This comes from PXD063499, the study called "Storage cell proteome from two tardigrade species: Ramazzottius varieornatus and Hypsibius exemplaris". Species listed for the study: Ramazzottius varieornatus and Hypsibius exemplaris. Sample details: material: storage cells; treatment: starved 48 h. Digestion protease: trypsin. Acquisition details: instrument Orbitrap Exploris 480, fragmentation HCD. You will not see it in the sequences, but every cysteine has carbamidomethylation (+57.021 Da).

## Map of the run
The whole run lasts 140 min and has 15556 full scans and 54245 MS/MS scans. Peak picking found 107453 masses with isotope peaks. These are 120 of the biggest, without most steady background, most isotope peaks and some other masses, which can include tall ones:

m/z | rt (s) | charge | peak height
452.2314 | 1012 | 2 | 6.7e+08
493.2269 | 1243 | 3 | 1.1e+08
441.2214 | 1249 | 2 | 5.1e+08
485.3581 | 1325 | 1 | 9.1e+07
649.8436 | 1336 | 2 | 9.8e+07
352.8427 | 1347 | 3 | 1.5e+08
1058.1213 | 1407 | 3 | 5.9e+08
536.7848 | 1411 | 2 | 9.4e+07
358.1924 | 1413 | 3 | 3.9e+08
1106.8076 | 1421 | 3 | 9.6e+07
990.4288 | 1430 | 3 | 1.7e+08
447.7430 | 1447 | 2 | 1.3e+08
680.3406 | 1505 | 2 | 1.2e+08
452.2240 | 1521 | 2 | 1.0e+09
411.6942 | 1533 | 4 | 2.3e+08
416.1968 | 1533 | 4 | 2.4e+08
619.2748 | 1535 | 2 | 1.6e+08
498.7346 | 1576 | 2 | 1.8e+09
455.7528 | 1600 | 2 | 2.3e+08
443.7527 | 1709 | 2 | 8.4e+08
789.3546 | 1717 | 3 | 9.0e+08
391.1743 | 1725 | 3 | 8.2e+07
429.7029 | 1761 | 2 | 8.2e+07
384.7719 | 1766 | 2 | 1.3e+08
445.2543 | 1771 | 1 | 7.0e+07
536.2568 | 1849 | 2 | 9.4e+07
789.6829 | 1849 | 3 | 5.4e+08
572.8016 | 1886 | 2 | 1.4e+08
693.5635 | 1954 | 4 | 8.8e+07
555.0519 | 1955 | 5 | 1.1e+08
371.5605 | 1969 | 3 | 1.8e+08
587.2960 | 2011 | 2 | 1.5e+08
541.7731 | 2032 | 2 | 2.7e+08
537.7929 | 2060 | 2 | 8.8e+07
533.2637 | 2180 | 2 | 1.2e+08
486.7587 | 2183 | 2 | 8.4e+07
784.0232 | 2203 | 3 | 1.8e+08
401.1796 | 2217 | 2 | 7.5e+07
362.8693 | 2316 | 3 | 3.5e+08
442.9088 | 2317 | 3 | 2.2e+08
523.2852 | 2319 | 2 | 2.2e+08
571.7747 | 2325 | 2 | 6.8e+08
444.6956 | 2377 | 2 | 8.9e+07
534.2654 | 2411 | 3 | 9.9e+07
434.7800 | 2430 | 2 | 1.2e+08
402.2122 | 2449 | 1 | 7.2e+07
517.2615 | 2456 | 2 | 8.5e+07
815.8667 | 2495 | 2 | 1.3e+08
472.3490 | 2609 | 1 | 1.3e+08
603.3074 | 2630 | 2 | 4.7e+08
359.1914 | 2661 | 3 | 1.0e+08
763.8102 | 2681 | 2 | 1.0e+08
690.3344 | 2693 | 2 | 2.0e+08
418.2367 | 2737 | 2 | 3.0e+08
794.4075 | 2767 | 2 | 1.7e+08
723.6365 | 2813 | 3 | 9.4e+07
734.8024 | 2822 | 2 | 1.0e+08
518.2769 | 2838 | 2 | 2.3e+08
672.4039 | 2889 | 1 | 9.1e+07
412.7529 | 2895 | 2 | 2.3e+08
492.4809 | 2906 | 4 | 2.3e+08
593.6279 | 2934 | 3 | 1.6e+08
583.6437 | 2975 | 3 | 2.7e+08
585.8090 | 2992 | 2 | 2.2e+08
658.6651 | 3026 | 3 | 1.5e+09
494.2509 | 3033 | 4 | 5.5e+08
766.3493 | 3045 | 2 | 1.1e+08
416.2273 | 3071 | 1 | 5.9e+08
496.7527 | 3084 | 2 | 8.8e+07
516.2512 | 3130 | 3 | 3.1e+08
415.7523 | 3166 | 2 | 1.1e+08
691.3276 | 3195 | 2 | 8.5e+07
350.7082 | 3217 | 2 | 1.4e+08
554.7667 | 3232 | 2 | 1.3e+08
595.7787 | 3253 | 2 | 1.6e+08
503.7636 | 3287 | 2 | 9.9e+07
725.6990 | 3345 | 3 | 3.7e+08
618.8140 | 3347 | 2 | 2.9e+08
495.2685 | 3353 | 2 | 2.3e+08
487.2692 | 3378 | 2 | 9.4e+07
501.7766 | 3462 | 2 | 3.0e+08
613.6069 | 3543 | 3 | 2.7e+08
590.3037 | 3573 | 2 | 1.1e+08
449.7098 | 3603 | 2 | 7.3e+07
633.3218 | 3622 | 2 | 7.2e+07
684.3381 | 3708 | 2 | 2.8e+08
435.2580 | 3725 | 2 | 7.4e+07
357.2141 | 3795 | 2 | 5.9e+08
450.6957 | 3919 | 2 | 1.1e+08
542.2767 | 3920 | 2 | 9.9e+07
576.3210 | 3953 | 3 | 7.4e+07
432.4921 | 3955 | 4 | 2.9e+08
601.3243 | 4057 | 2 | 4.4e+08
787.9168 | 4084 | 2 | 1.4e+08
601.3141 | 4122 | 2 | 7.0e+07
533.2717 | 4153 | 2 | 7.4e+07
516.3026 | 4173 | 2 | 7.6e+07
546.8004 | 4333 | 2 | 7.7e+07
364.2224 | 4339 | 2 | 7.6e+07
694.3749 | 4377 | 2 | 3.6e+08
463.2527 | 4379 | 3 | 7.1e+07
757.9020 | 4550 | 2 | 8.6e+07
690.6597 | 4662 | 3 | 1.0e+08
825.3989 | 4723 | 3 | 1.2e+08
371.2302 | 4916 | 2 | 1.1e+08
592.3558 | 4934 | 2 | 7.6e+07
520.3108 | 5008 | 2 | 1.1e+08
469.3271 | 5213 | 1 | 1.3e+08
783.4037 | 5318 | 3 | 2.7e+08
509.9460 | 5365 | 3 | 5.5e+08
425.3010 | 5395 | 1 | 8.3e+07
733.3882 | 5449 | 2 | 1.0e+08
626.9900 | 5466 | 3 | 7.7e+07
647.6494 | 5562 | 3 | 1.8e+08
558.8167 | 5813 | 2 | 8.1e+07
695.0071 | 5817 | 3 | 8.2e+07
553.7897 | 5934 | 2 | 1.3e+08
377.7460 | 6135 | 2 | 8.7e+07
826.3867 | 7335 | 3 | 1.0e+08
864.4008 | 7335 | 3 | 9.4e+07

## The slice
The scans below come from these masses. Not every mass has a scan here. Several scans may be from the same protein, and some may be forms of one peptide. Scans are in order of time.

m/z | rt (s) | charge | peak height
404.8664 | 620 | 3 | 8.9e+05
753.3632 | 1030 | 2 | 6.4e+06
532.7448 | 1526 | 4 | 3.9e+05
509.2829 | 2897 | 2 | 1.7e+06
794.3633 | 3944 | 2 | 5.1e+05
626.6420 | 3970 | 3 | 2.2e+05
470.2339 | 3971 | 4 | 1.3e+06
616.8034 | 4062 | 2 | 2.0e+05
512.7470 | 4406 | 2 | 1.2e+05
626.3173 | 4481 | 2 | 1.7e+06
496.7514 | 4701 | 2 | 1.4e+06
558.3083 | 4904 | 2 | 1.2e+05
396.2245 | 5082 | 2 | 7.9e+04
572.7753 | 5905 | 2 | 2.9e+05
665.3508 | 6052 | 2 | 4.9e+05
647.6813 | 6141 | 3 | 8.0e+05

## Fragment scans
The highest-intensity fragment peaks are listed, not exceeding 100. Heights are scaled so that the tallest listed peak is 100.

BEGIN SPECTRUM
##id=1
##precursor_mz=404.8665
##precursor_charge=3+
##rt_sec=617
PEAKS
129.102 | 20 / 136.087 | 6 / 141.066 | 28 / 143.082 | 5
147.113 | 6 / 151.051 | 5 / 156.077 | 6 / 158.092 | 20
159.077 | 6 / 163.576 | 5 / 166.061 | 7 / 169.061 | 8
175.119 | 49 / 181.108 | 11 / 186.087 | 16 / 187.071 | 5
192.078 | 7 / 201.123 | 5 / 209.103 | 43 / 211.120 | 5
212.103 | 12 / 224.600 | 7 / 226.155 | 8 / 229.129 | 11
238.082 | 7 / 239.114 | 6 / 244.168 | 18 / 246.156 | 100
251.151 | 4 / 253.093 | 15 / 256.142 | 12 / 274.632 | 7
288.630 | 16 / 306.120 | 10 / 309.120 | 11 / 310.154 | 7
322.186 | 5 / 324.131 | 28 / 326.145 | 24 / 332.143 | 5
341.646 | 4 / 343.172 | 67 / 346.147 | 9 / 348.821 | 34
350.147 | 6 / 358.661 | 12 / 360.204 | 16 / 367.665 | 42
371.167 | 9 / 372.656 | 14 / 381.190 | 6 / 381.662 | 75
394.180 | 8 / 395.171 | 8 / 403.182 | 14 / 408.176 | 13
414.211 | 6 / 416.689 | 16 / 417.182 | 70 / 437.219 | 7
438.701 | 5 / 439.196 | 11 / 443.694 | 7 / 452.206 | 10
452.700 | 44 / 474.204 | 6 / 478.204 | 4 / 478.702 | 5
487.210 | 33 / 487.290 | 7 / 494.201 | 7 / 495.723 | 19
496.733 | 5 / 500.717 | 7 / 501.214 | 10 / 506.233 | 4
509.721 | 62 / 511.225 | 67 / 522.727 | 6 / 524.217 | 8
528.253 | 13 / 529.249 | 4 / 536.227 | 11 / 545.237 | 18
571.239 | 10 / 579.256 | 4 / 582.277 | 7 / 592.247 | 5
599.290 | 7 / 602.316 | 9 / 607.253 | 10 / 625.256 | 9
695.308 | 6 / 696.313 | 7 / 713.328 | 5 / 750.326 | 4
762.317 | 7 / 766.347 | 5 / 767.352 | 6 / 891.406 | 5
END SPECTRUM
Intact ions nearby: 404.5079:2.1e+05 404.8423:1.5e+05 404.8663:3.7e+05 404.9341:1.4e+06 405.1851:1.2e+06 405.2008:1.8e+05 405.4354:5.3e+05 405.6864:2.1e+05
Likeliest peptide: AHLDSSDDKPK, 0.80; alternatively other, 0.20
Ions assigned: y1 147.113, y2 244.168, y4 487.290, y5 602.316, y8 891.406, y10 3+ 381.190, b2 209.103, b3 322.186, b4 437.219, y1-H2O 129.102, y2-H2O 226.155, b5-H2O 506.233, a2 181.108

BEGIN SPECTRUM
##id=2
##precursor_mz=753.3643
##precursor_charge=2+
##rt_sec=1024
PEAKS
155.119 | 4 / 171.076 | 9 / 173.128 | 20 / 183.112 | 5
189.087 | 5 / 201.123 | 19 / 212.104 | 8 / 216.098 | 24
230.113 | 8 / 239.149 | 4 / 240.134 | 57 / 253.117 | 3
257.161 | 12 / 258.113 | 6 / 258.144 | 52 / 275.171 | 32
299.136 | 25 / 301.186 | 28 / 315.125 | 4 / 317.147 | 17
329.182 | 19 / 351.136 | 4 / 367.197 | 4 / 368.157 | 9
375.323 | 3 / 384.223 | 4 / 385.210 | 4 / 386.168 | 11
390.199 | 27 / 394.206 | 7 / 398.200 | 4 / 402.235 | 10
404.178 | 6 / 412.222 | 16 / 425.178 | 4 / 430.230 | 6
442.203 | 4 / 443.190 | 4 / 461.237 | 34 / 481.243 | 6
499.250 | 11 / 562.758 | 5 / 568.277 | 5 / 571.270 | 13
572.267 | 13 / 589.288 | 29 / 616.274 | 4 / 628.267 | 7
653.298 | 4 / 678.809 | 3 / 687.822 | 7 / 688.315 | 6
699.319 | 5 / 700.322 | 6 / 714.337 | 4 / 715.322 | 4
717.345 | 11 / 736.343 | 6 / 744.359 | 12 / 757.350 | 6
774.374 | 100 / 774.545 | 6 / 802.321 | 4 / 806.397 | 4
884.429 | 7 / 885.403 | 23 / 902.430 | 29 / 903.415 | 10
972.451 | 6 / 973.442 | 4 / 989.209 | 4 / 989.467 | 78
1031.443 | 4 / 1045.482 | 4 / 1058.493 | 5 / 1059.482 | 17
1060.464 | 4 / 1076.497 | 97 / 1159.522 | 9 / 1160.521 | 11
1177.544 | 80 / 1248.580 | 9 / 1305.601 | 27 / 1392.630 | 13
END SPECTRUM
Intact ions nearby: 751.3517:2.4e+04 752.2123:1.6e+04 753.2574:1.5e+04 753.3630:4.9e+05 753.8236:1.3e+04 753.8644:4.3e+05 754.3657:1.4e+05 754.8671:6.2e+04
Likeliest peptide: LSGATSSQGQQADQK, 0.99
Ions assigned: y2 275.171, y3 390.199, y4 461.237, y5 589.288, y6 717.345, y7 774.374, y8 902.430, y9 989.467, y10 1076.497, y11 1177.544, y12 1248.580, y13 1305.601, y13 2+ 653.298, y14 1392.630, b2 201.123, b3 258.144, b4 329.182, b5 430.230, b11 1045.482, y2-H2O 257.161, y5-NH3 572.267, y6-NH3 700.322, y7-NH3 757.350, y8-H2O 884.429, y8-NH3 885.403, y10-H2O 1058.493, y11-H2O 1159.522, y11-NH3 1160.521, y12-NH3 2+ 616.274, y14-H2O 2+ 687.822, y14-NH3 2+ 688.315, b2-H2O 183.112, b3-H2O 240.134, b5-H2O 412.222, b6-H2O 499.250, b8-H2O 714.337, b8-NH3 715.322, a2 173.128, a4 301.186, a5 402.235, precursor-H2O 2+ 744.359, int TS-H2O 171.076, int TS 189.087, int GAT-H2O 212.104, int SQ 216.098, int GAT 230.113, int SGAT 317.147, int TSSQ 404.178, int QGQQ 442.203, int QQAD 443.190

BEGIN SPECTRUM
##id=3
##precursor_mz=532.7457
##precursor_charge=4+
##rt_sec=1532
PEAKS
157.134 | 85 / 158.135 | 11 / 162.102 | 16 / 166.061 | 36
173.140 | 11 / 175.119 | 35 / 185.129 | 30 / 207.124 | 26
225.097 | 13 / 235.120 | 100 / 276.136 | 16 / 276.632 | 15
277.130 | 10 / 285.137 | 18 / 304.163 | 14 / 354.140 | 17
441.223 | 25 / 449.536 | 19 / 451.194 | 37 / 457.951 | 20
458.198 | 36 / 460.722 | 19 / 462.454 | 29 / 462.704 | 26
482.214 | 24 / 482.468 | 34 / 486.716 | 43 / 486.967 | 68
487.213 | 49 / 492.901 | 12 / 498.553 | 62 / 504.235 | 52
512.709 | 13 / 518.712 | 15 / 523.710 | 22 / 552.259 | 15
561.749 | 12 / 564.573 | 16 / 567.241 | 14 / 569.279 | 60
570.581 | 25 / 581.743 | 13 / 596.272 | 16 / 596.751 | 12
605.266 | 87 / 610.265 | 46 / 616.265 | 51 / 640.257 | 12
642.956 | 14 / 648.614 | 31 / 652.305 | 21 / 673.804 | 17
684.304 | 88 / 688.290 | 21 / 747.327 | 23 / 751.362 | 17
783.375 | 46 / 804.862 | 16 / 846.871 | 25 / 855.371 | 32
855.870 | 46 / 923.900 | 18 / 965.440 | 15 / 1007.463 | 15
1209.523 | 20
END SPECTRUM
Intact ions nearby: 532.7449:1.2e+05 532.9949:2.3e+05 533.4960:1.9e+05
Likeliest peptide: LAPHTDFHSDSHVDQHER, 0.99
Ions assigned: y1 175.119, y2 304.163, y3 441.223, y4 569.279, y5 684.304, y6 783.375, y7 2+ 460.722, y8 1007.463, y8 2+ 504.235, y9 2+ 561.749, y10 1209.523, y10 2+ 605.266, y11 2+ 673.804, y11 3+ 449.536, y12 2+ 747.327, y12 3+ 498.553, y14 2+ 855.371, y14 3+ 570.581, y15 2+ 923.900, y15 3+ 616.265, y15 4+ 462.454, y16 3+ 648.614, y16 4+ 486.716, b2 185.129, y4-NH3 552.259, y4-H2O 2+ 276.136, y4-NH3 2+ 276.632, y10-H2O 2+ 596.272, y10-NH3 2+ 596.751, a2 157.134, int PH-CO 207.124, int HS 225.097, int PH 235.120, int FH 285.137, int HTD 354.140, int PHTD 451.194, a2 iso1 158.135, y15 4+ iso1 462.704, y16 4+ iso1 486.967, y16 4+ iso2 487.213, y14 2+ iso1 855.870

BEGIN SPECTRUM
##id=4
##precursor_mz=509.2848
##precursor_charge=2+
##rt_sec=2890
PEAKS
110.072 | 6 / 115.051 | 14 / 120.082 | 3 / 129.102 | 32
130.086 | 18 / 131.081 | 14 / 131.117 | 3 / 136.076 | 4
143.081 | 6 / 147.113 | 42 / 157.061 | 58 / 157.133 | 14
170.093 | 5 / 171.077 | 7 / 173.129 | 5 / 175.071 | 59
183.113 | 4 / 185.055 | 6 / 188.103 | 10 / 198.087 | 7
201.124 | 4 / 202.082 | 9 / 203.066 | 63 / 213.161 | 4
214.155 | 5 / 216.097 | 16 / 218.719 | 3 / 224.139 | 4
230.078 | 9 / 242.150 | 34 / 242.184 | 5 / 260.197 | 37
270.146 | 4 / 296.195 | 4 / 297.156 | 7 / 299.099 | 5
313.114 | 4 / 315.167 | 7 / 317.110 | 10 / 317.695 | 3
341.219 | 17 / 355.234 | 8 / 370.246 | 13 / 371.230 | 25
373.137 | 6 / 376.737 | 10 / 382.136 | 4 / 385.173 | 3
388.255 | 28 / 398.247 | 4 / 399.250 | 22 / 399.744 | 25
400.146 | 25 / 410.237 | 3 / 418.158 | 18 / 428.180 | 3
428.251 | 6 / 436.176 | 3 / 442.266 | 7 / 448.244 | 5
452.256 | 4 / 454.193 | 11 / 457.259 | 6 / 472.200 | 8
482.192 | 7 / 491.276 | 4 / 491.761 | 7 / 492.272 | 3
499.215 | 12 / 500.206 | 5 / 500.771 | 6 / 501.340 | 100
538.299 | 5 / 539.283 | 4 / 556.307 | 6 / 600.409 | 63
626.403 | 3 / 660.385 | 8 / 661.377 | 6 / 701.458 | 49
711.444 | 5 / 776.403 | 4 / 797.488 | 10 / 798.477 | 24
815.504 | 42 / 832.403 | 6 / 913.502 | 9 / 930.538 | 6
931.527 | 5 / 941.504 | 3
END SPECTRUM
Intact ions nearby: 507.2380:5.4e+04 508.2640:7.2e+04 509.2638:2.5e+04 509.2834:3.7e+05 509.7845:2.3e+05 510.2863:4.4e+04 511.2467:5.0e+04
Likeliest peptide: SDNTVIQIK, 0.99
Ions assigned: y1 147.113, y2 260.197, y3 388.255, y4 501.340, y5 600.409, y6 701.458, y7 815.504, y8 930.538, b2 203.066, b3 317.110, b4 418.158, y1-H2O 129.102, y1-NH3 130.086, y3-H2O 370.246, y3-NH3 371.230, y7-H2O 797.488, y7-NH3 798.477, y7-H2O 2+ 399.250, y7-NH3 2+ 399.744, y8-NH3 913.502, y8-NH3 2+ 457.259, b2-H2O 185.055, b3-H2O 299.099, b4-H2O 400.146, b5-H2O 499.215, b5-NH3 500.206, a2 175.071, precursor-NH3 2+ 500.771, int TV-CO 173.129, int TV-H2O 183.113, int NT-CO 188.103, int NT-H2O 198.087, int TV 201.124, int DN-CO 202.082, int VI 213.161, int IQ-CO 214.155, int NT 216.097, int DN 230.078, int IQ 242.150, int NTV-H2O 297.156, int NTV 315.167, int VIQ 341.219, int IQI 355.234, int NTVI 428.251, int TVIQ 442.266

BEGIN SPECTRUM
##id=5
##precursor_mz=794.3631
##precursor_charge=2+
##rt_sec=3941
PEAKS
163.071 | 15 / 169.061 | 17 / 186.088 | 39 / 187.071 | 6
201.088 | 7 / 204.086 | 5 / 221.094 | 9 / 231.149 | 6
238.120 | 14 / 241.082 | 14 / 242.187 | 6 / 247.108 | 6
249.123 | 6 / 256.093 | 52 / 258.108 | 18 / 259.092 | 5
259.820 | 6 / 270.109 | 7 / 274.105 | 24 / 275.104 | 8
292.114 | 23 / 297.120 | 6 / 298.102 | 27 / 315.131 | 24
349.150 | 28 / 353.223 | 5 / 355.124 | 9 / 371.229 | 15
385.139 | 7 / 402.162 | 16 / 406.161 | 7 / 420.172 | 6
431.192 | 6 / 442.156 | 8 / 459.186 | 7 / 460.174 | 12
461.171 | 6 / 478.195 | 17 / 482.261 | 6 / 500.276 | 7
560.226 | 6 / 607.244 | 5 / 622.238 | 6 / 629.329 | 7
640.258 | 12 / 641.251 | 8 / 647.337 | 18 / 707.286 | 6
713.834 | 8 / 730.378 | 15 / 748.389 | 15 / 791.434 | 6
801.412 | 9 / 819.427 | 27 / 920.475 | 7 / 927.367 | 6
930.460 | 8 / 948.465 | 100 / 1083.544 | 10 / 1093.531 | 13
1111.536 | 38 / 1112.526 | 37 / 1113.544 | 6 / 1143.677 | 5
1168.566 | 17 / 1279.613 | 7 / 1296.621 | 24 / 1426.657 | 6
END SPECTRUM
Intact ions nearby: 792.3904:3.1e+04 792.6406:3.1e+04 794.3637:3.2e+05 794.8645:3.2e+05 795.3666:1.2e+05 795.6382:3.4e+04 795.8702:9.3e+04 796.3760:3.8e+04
Likeliest peptide: KLEEFTAEYGQEGS, 0.99
Ions assigned: y2 163.071, y3 292.114, y4 420.172, y6 640.258, b2 242.187, b3 371.229, b4 500.276, b5 647.337, b6 748.389, b7 819.427, b8 948.465, b9 1111.536, b10 1168.566, b11 1296.621, y3-H2O 274.105, y4-H2O 402.162, y5-H2O 459.186, y5-NH3 460.174, y6-H2O 622.238, b3-H2O 353.223, b4-H2O 482.261, b5-H2O 629.329, b6-H2O 730.378, b7-H2O 801.412, b8-H2O 930.460, b9-H2O 1093.531, a7 791.434, a8 920.475, a9 1083.544, int EG-H2O 169.061, int GQ 186.088, int EG 187.071, int AE 201.088, int YG 221.094, int EE-H2O 241.082, int FT 249.123, int QE 258.108, int EE 259.092, int GQE-H2O 297.120, int GQE 315.131, int YGQ 349.150, int EEF 406.161, int EYGQ 478.195

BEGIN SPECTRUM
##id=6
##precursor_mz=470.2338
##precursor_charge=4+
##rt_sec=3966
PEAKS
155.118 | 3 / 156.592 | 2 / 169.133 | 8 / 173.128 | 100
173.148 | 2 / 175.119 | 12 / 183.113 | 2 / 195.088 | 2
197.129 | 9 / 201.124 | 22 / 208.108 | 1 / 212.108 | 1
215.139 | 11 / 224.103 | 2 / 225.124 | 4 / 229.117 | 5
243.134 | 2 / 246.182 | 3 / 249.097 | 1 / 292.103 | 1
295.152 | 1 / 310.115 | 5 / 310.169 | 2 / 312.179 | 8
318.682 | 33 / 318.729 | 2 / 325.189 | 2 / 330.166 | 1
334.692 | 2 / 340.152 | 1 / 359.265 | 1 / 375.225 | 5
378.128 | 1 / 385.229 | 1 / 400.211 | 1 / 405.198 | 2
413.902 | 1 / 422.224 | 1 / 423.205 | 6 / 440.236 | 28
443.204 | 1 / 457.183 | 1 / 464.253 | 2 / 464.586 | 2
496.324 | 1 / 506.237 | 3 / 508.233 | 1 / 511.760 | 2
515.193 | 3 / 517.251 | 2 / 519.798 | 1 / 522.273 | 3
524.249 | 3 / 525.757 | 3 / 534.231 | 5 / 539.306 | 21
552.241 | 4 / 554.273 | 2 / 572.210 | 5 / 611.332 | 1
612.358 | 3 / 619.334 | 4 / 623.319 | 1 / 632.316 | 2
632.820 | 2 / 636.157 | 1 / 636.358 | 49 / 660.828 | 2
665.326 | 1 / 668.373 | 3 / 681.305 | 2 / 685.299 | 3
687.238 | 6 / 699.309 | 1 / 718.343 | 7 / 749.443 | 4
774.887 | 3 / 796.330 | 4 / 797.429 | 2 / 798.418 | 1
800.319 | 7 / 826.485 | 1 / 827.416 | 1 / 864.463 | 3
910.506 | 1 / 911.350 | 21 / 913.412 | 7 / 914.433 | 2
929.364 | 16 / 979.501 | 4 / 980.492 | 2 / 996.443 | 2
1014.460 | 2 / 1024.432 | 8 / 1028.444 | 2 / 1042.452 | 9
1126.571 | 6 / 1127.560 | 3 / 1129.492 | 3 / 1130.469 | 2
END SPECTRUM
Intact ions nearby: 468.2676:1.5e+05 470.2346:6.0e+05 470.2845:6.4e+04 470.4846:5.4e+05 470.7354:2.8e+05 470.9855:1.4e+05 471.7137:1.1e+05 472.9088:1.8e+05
Likeliest peptide: TVELDGHFDDLPVQHR, 0.99
Ions assigned: y1 175.119, y2 312.179, y2 2+ 156.592, y3 440.236, y4 539.306, y5 636.358, y5 2+ 318.682, y6 749.443, y6 2+ 375.225, y7 864.463, y8 979.501, y9 1126.571, y10 2+ 632.316, y11 2+ 660.828, y12 2+ 718.343, y13 2+ 774.887, b2 201.124, b3 330.166, b9 1014.460, b10 1129.492, y2-NH3 295.152, y3-H2O 422.224, y3-NH3 423.205, y3-NH3 2+ 212.108, y4-NH3 522.273, y5-NH3 619.334, y5-NH3 2+ 310.169, y10-H2O 2+ 623.319, b2-H2O 183.113, b9-H2O 996.443, a2 173.128, int PV-CO 169.133, int GH 195.088, int PV 197.129, int EL-CO 215.139, int EL-H2O 225.124, int VE 229.117, int EL 243.134, int DGH 310.115, int PVQ 325.189, int FDD 378.128, int DGHF 457.183, int HFDD 515.193, y10 2+ iso1 632.820

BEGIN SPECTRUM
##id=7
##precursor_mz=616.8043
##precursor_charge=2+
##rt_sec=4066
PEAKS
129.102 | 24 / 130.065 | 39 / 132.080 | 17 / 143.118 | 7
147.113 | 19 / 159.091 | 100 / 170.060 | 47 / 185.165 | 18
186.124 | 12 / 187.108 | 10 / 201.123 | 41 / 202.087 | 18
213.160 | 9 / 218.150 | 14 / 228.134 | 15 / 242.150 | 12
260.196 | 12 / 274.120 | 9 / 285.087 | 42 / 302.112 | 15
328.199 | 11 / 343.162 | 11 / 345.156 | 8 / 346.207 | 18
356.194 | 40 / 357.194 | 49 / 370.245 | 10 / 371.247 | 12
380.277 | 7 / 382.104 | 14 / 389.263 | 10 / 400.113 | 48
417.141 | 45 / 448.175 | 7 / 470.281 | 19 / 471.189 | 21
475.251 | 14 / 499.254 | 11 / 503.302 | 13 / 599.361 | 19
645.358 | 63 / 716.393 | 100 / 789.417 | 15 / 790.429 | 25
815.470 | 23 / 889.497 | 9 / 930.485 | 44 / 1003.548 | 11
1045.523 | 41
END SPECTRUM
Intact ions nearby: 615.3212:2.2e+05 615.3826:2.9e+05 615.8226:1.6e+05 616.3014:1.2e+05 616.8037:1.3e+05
Likeliest peptide: WDDVAGLEQAK as its M+1 isotope, 0.99
Ions assigned: y1 147.113, y2 218.150, y3 346.207, y4 475.251, y6 645.358, y7 716.393, y8 815.470, y9 930.485, y10 1045.523, b2 302.112, b3 417.141, y1-H2O 129.102, y2-NH3 201.123, y3-H2O 328.199, a2 274.120, int VAG 228.134, int AGL 242.150, int DVAG 343.162, W immonium 159.091

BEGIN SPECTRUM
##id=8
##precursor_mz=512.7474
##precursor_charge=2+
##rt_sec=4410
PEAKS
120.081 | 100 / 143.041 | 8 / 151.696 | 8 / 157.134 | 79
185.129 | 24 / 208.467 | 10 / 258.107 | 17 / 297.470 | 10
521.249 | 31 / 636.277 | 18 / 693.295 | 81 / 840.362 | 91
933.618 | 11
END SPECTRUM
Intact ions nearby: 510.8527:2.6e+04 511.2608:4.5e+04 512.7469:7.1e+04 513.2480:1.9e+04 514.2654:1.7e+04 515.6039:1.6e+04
Likeliest peptide: ALFGDQW[Dioxidation]R, 0.85; alternatively other, 0.15
Ions assigned: y3 521.249, y4 636.277, y5 693.295, y6 840.362, b2 185.129, a2 157.134, F immonium 120.081

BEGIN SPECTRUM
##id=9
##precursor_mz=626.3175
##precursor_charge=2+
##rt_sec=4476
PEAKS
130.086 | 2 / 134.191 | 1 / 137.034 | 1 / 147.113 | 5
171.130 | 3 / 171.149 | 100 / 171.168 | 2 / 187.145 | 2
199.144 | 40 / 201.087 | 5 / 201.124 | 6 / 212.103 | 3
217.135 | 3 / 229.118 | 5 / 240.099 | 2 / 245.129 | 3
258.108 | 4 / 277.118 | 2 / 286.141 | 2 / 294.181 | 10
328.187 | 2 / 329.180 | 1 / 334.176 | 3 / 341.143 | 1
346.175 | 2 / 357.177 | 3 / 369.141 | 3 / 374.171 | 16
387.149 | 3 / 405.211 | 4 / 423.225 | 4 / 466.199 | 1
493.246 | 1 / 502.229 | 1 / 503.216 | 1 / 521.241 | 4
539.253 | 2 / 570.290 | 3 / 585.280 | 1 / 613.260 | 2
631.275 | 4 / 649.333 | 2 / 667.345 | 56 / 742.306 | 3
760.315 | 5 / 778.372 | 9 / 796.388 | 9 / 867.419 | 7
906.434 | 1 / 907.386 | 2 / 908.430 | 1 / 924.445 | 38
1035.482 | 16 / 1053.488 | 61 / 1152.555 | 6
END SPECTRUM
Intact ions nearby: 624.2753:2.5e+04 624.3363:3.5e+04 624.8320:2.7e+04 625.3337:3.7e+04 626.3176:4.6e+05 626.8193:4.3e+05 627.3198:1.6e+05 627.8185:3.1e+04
Likeliest peptide: VVEGAEPFEFK, 0.99
Ions assigned: y1 147.113, y2 294.181, y3 423.225, y4 570.290, y5 667.345, y5 2+ 334.176, y6 796.388, y7 867.419, y8 924.445, y9 1053.488, y10 1152.555, b2 199.144, b3 328.187, y1-NH3 130.086, y3-H2O 405.211, y5-H2O 649.333, y6-H2O 778.372, y8-H2O 906.434, y9-H2O 1035.482, a2 171.149, int AE 201.087, int VE-CO 201.124, int PF-CO 217.135, int VE 229.118, int EGA-H2O 240.099, int PF 245.129, int EGA 258.108, int FE 277.118, int VEG 286.141, int VEGA 357.177, int EPF 374.171, int EGAE 387.149, int EPFE 503.216, int PFEF 521.241

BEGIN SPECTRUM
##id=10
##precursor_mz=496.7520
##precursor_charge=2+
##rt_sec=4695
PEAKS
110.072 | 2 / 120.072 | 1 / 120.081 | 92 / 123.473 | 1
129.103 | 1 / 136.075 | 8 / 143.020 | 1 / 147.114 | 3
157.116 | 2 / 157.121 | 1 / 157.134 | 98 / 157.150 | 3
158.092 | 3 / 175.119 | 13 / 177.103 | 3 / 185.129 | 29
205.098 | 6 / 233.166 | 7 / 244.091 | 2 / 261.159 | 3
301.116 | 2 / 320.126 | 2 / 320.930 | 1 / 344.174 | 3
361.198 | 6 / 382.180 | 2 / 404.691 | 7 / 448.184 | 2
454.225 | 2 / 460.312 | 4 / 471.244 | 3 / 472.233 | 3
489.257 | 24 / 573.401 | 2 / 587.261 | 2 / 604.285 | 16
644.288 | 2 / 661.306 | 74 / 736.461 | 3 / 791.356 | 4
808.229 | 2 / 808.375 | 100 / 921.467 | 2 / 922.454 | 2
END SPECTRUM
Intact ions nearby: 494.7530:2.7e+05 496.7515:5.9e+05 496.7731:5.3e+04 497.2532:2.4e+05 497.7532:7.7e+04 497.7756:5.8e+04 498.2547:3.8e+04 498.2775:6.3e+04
Relative to scan 8, this peptide measures about 31.99 Da lighter. Recurring here: that scan's b2. Shifted by that mass: scan 8's y3 to 489.257, y4 to 604.285, y5 to 661.306, y6 to 808.375.
Likeliest peptide: ALFGDQWR, 0.99
Ions assigned: y1 175.119, y2 361.198, y3 489.257, y4 604.285, y5 661.306, y6 808.375, y6 2+ 404.691, y7 921.467, b2 185.129, y1-NH3 158.092, y2-NH3 344.174, y3-H2O 471.244, y3-NH3 472.233, y4-NH3 587.261, a2 157.134, int FG-CO 177.103, int FG 205.098, int LF-CO 233.166, int DQ 244.091, int LF 261.159, int GDQ 301.116, int FGD 320.126, int FGDQ 448.184, F immonium 120.081

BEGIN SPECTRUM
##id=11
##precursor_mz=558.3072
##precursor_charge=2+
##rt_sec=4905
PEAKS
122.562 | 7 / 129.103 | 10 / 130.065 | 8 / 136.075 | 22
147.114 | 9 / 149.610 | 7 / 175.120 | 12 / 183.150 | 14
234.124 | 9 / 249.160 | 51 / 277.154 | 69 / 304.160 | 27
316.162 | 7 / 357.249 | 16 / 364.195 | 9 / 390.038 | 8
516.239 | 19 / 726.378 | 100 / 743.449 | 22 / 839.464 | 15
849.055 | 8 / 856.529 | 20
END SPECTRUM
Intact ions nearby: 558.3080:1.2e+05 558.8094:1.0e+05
Likeliest peptide: IYIPLPDER, 0.85; alternatively other, 0.15
Ions assigned: y1 175.120, y2 304.160, y4 516.239, y6 726.378, y7 839.464, b2 277.154, a2 249.160, Y immonium 136.075

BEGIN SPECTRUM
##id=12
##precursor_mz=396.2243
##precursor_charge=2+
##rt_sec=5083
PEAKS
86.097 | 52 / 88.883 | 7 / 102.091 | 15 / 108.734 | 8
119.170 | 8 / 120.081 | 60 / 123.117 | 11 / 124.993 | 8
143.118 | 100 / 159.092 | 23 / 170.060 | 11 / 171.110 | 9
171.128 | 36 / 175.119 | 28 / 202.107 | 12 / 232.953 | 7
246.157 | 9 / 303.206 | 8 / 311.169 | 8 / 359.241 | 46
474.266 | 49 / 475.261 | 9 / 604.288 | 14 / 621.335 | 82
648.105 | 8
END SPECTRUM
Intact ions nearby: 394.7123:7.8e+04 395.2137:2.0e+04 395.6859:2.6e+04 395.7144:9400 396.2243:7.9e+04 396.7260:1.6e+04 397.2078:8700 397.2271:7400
Likeliest peptide: GLFDLAR, 0.85; alternatively other, 0.15
Ions assigned: y1 175.119, y2 246.157, y3 359.241, y4 474.266, y5 621.335, y5 2+ 311.169, b2 171.110, a2 143.118, L/I immonium 86.097, F immonium 120.081

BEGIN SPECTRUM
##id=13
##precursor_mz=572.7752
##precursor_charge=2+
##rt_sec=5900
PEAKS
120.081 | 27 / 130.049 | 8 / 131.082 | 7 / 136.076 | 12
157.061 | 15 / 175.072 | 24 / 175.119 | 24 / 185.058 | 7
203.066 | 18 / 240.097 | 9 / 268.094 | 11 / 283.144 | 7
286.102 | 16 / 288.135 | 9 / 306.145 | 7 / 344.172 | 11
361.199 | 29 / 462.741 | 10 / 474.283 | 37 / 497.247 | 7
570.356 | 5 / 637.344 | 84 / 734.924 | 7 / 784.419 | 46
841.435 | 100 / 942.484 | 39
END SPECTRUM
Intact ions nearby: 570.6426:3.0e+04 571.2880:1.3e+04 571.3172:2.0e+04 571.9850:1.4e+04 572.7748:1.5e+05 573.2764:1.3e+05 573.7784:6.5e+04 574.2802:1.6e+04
Likeliest peptide: DSTGFYIWR, 0.99
Ions assigned: y1 175.119, y2 361.199, y3 474.283, y4 637.344, y5 784.419, y6 841.435, y7 942.484, b2 203.066, y2-NH3 344.172, y7-H2O 2+ 462.741, b2-H2O 185.058, b3-H2O 286.102, a2 175.072, int TGF-H2O 288.135, int TGF 306.145, F immonium 120.081, Y immonium 136.076

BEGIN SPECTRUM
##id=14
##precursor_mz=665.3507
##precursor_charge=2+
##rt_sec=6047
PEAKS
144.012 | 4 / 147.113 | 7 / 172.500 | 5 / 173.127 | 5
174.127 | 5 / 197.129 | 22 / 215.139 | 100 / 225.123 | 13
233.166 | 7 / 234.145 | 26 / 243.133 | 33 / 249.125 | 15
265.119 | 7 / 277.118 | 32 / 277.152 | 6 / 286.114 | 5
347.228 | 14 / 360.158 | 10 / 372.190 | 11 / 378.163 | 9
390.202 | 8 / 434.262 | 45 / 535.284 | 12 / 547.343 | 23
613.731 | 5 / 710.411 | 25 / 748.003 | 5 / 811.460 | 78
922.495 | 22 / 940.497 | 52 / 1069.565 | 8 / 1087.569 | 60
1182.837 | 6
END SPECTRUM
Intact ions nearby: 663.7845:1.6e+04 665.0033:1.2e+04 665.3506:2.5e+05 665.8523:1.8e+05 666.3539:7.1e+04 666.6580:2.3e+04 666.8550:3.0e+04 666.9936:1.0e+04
Likeliest peptide: ELFETYLSLSK, 0.99
Ions assigned: y1 147.113, y2 234.145, y3 347.228, y4 434.262, y5 547.343, y6 710.411, y7 811.460, y8 940.497, y9 1087.569, b2 243.133, b3 390.202, y8-H2O 922.495, y9-H2O 1069.565, y9-H2O 2+ 535.284, b2-H2O 225.123, b3-H2O 372.190, a2 215.139, int FE-CO 249.125, int TY 265.119, int FE 277.118, int FET 378.163

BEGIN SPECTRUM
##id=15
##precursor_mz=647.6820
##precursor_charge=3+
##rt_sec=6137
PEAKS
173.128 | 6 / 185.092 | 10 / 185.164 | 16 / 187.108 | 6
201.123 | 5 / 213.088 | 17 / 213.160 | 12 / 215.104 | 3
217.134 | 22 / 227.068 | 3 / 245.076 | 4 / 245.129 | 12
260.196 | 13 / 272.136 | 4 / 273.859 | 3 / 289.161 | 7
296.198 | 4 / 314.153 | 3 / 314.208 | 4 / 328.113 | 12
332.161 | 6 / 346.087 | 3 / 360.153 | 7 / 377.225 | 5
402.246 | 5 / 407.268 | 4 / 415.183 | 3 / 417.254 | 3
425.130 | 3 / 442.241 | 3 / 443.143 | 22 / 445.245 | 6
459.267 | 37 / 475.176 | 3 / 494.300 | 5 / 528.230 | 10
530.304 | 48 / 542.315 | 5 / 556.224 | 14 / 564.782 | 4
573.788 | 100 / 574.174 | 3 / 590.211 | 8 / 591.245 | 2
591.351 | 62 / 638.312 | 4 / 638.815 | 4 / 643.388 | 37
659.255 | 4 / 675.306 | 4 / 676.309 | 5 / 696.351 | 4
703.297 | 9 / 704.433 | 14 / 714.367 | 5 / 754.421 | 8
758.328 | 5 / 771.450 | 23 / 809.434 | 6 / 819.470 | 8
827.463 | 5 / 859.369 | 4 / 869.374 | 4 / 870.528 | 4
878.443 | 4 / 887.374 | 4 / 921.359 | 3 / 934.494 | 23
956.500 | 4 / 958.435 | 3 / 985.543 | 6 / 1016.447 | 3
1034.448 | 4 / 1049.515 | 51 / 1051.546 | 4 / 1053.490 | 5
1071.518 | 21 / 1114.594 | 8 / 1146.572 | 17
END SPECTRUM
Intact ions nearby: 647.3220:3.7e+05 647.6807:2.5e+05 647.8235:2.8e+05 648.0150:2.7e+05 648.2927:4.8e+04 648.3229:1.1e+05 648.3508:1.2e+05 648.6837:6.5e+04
Likeliest peptide: IVTVEDGLEDVQLAGINR, 0.99
Ions assigned: y2 289.161, y3 402.246, y4 459.267, y5 530.304, y6 643.388, y7 771.450, y9 985.543, y10 1114.594, b2 213.160, b3 314.208, b5 542.315, b7 714.367, b9 956.500, b10 1071.518, y2-NH3 272.136, y4-NH3 442.241, y7-NH3 754.421, b3-H2O 296.198, b7-H2O 696.351, b8-H2O 809.434, a2 185.164, int EDGL 415.183
Probable co-eluting peptide: FPDDDIPSFLK (2+, m/z 647.32): b2 245.129, y2 260.196, b3 360.153, y3 407.268, y4 494.300, b5 590.211, y5 591.351, b6 703.297, y6 704.433, b8 887.374, y8 934.494, b9 1034.448, y9 1049.515, y10 1146.572

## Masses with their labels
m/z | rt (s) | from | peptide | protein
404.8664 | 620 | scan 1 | AHLDSSDDKPK (uncertain) | Transcription factor BTF3 (A0A1D1UJR5), if the peptide is right
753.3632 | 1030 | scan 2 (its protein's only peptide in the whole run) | LSGATSSQGQQADQK | Uncharacterized protein (A0A1D1VNK7) (rests on one peptide)
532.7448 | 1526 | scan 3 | LAPHTDFHSDSHVDQHER | Gelsolin-like domain-containing protein (A0A1D1UYY0)
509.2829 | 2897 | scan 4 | SDNTVIQIK | Transcription factor BTF3 (A0A1D1UJR5)
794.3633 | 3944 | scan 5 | KLEEFTAEYGQEGS | vesicle-fusing ATPase (A0A1D1UZ86)
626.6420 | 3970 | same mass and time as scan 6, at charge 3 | TVELDGHFDDLPVQHR | Gelsolin-like domain-containing protein (A0A1D1UYY0)
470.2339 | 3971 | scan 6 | TVELDGHFDDLPVQHR | Gelsolin-like domain-containing protein (A0A1D1UYY0)
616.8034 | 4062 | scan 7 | WDDVAGLEQAK as its M+1 isotope | vesicle-fusing ATPase (A0A1D1UZ86)
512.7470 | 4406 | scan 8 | ALFGDQW[Dioxidation]R | Gelsolin-like domain-containing protein (A0A1D1UYY0)
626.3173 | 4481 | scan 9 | VVEGAEPFEFK | Gelsolin-like domain-containing protein (A0A1D1UYY0)
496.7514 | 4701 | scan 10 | ALFGDQWR | Gelsolin-like domain-containing protein (A0A1D1UYY0)
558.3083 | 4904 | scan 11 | IYIPLPDER | vesicle-fusing ATPase (A0A1D1UZ86)
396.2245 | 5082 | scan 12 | GLFDLAR | vesicle-fusing ATPase (A0A1D1UZ86)
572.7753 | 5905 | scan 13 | DSTGFYIWR | Gelsolin-like domain-containing protein (A0A1D1UYY0)
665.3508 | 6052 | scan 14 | ELFETYLSLSK | Gelsolin-like domain-containing protein (A0A1D1UYY0)
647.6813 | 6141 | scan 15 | IVTVEDGLEDVQLAGINR | Gelsolin-like domain-containing protein (A0A1D1UYY0)

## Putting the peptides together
- Scans 3, 6, 8, 9, 10, 13, 14 and 15: 7 peptides of Gelsolin-like domain-containing protein (RvY_04622-1, A0A1D1UYY0). These scans cover residues 20-28, 100-115, 222-250, 253-270 and 359-377 of its 377 residues.
- Scans 5, 7, 11 and 12: 4 peptides of vesicle-fusing ATPase (RvY_05611-1, A0A1D1UZ86). These scans cover residues 127-137, 212-218, 290-298 and 425-438 of its 438 residues.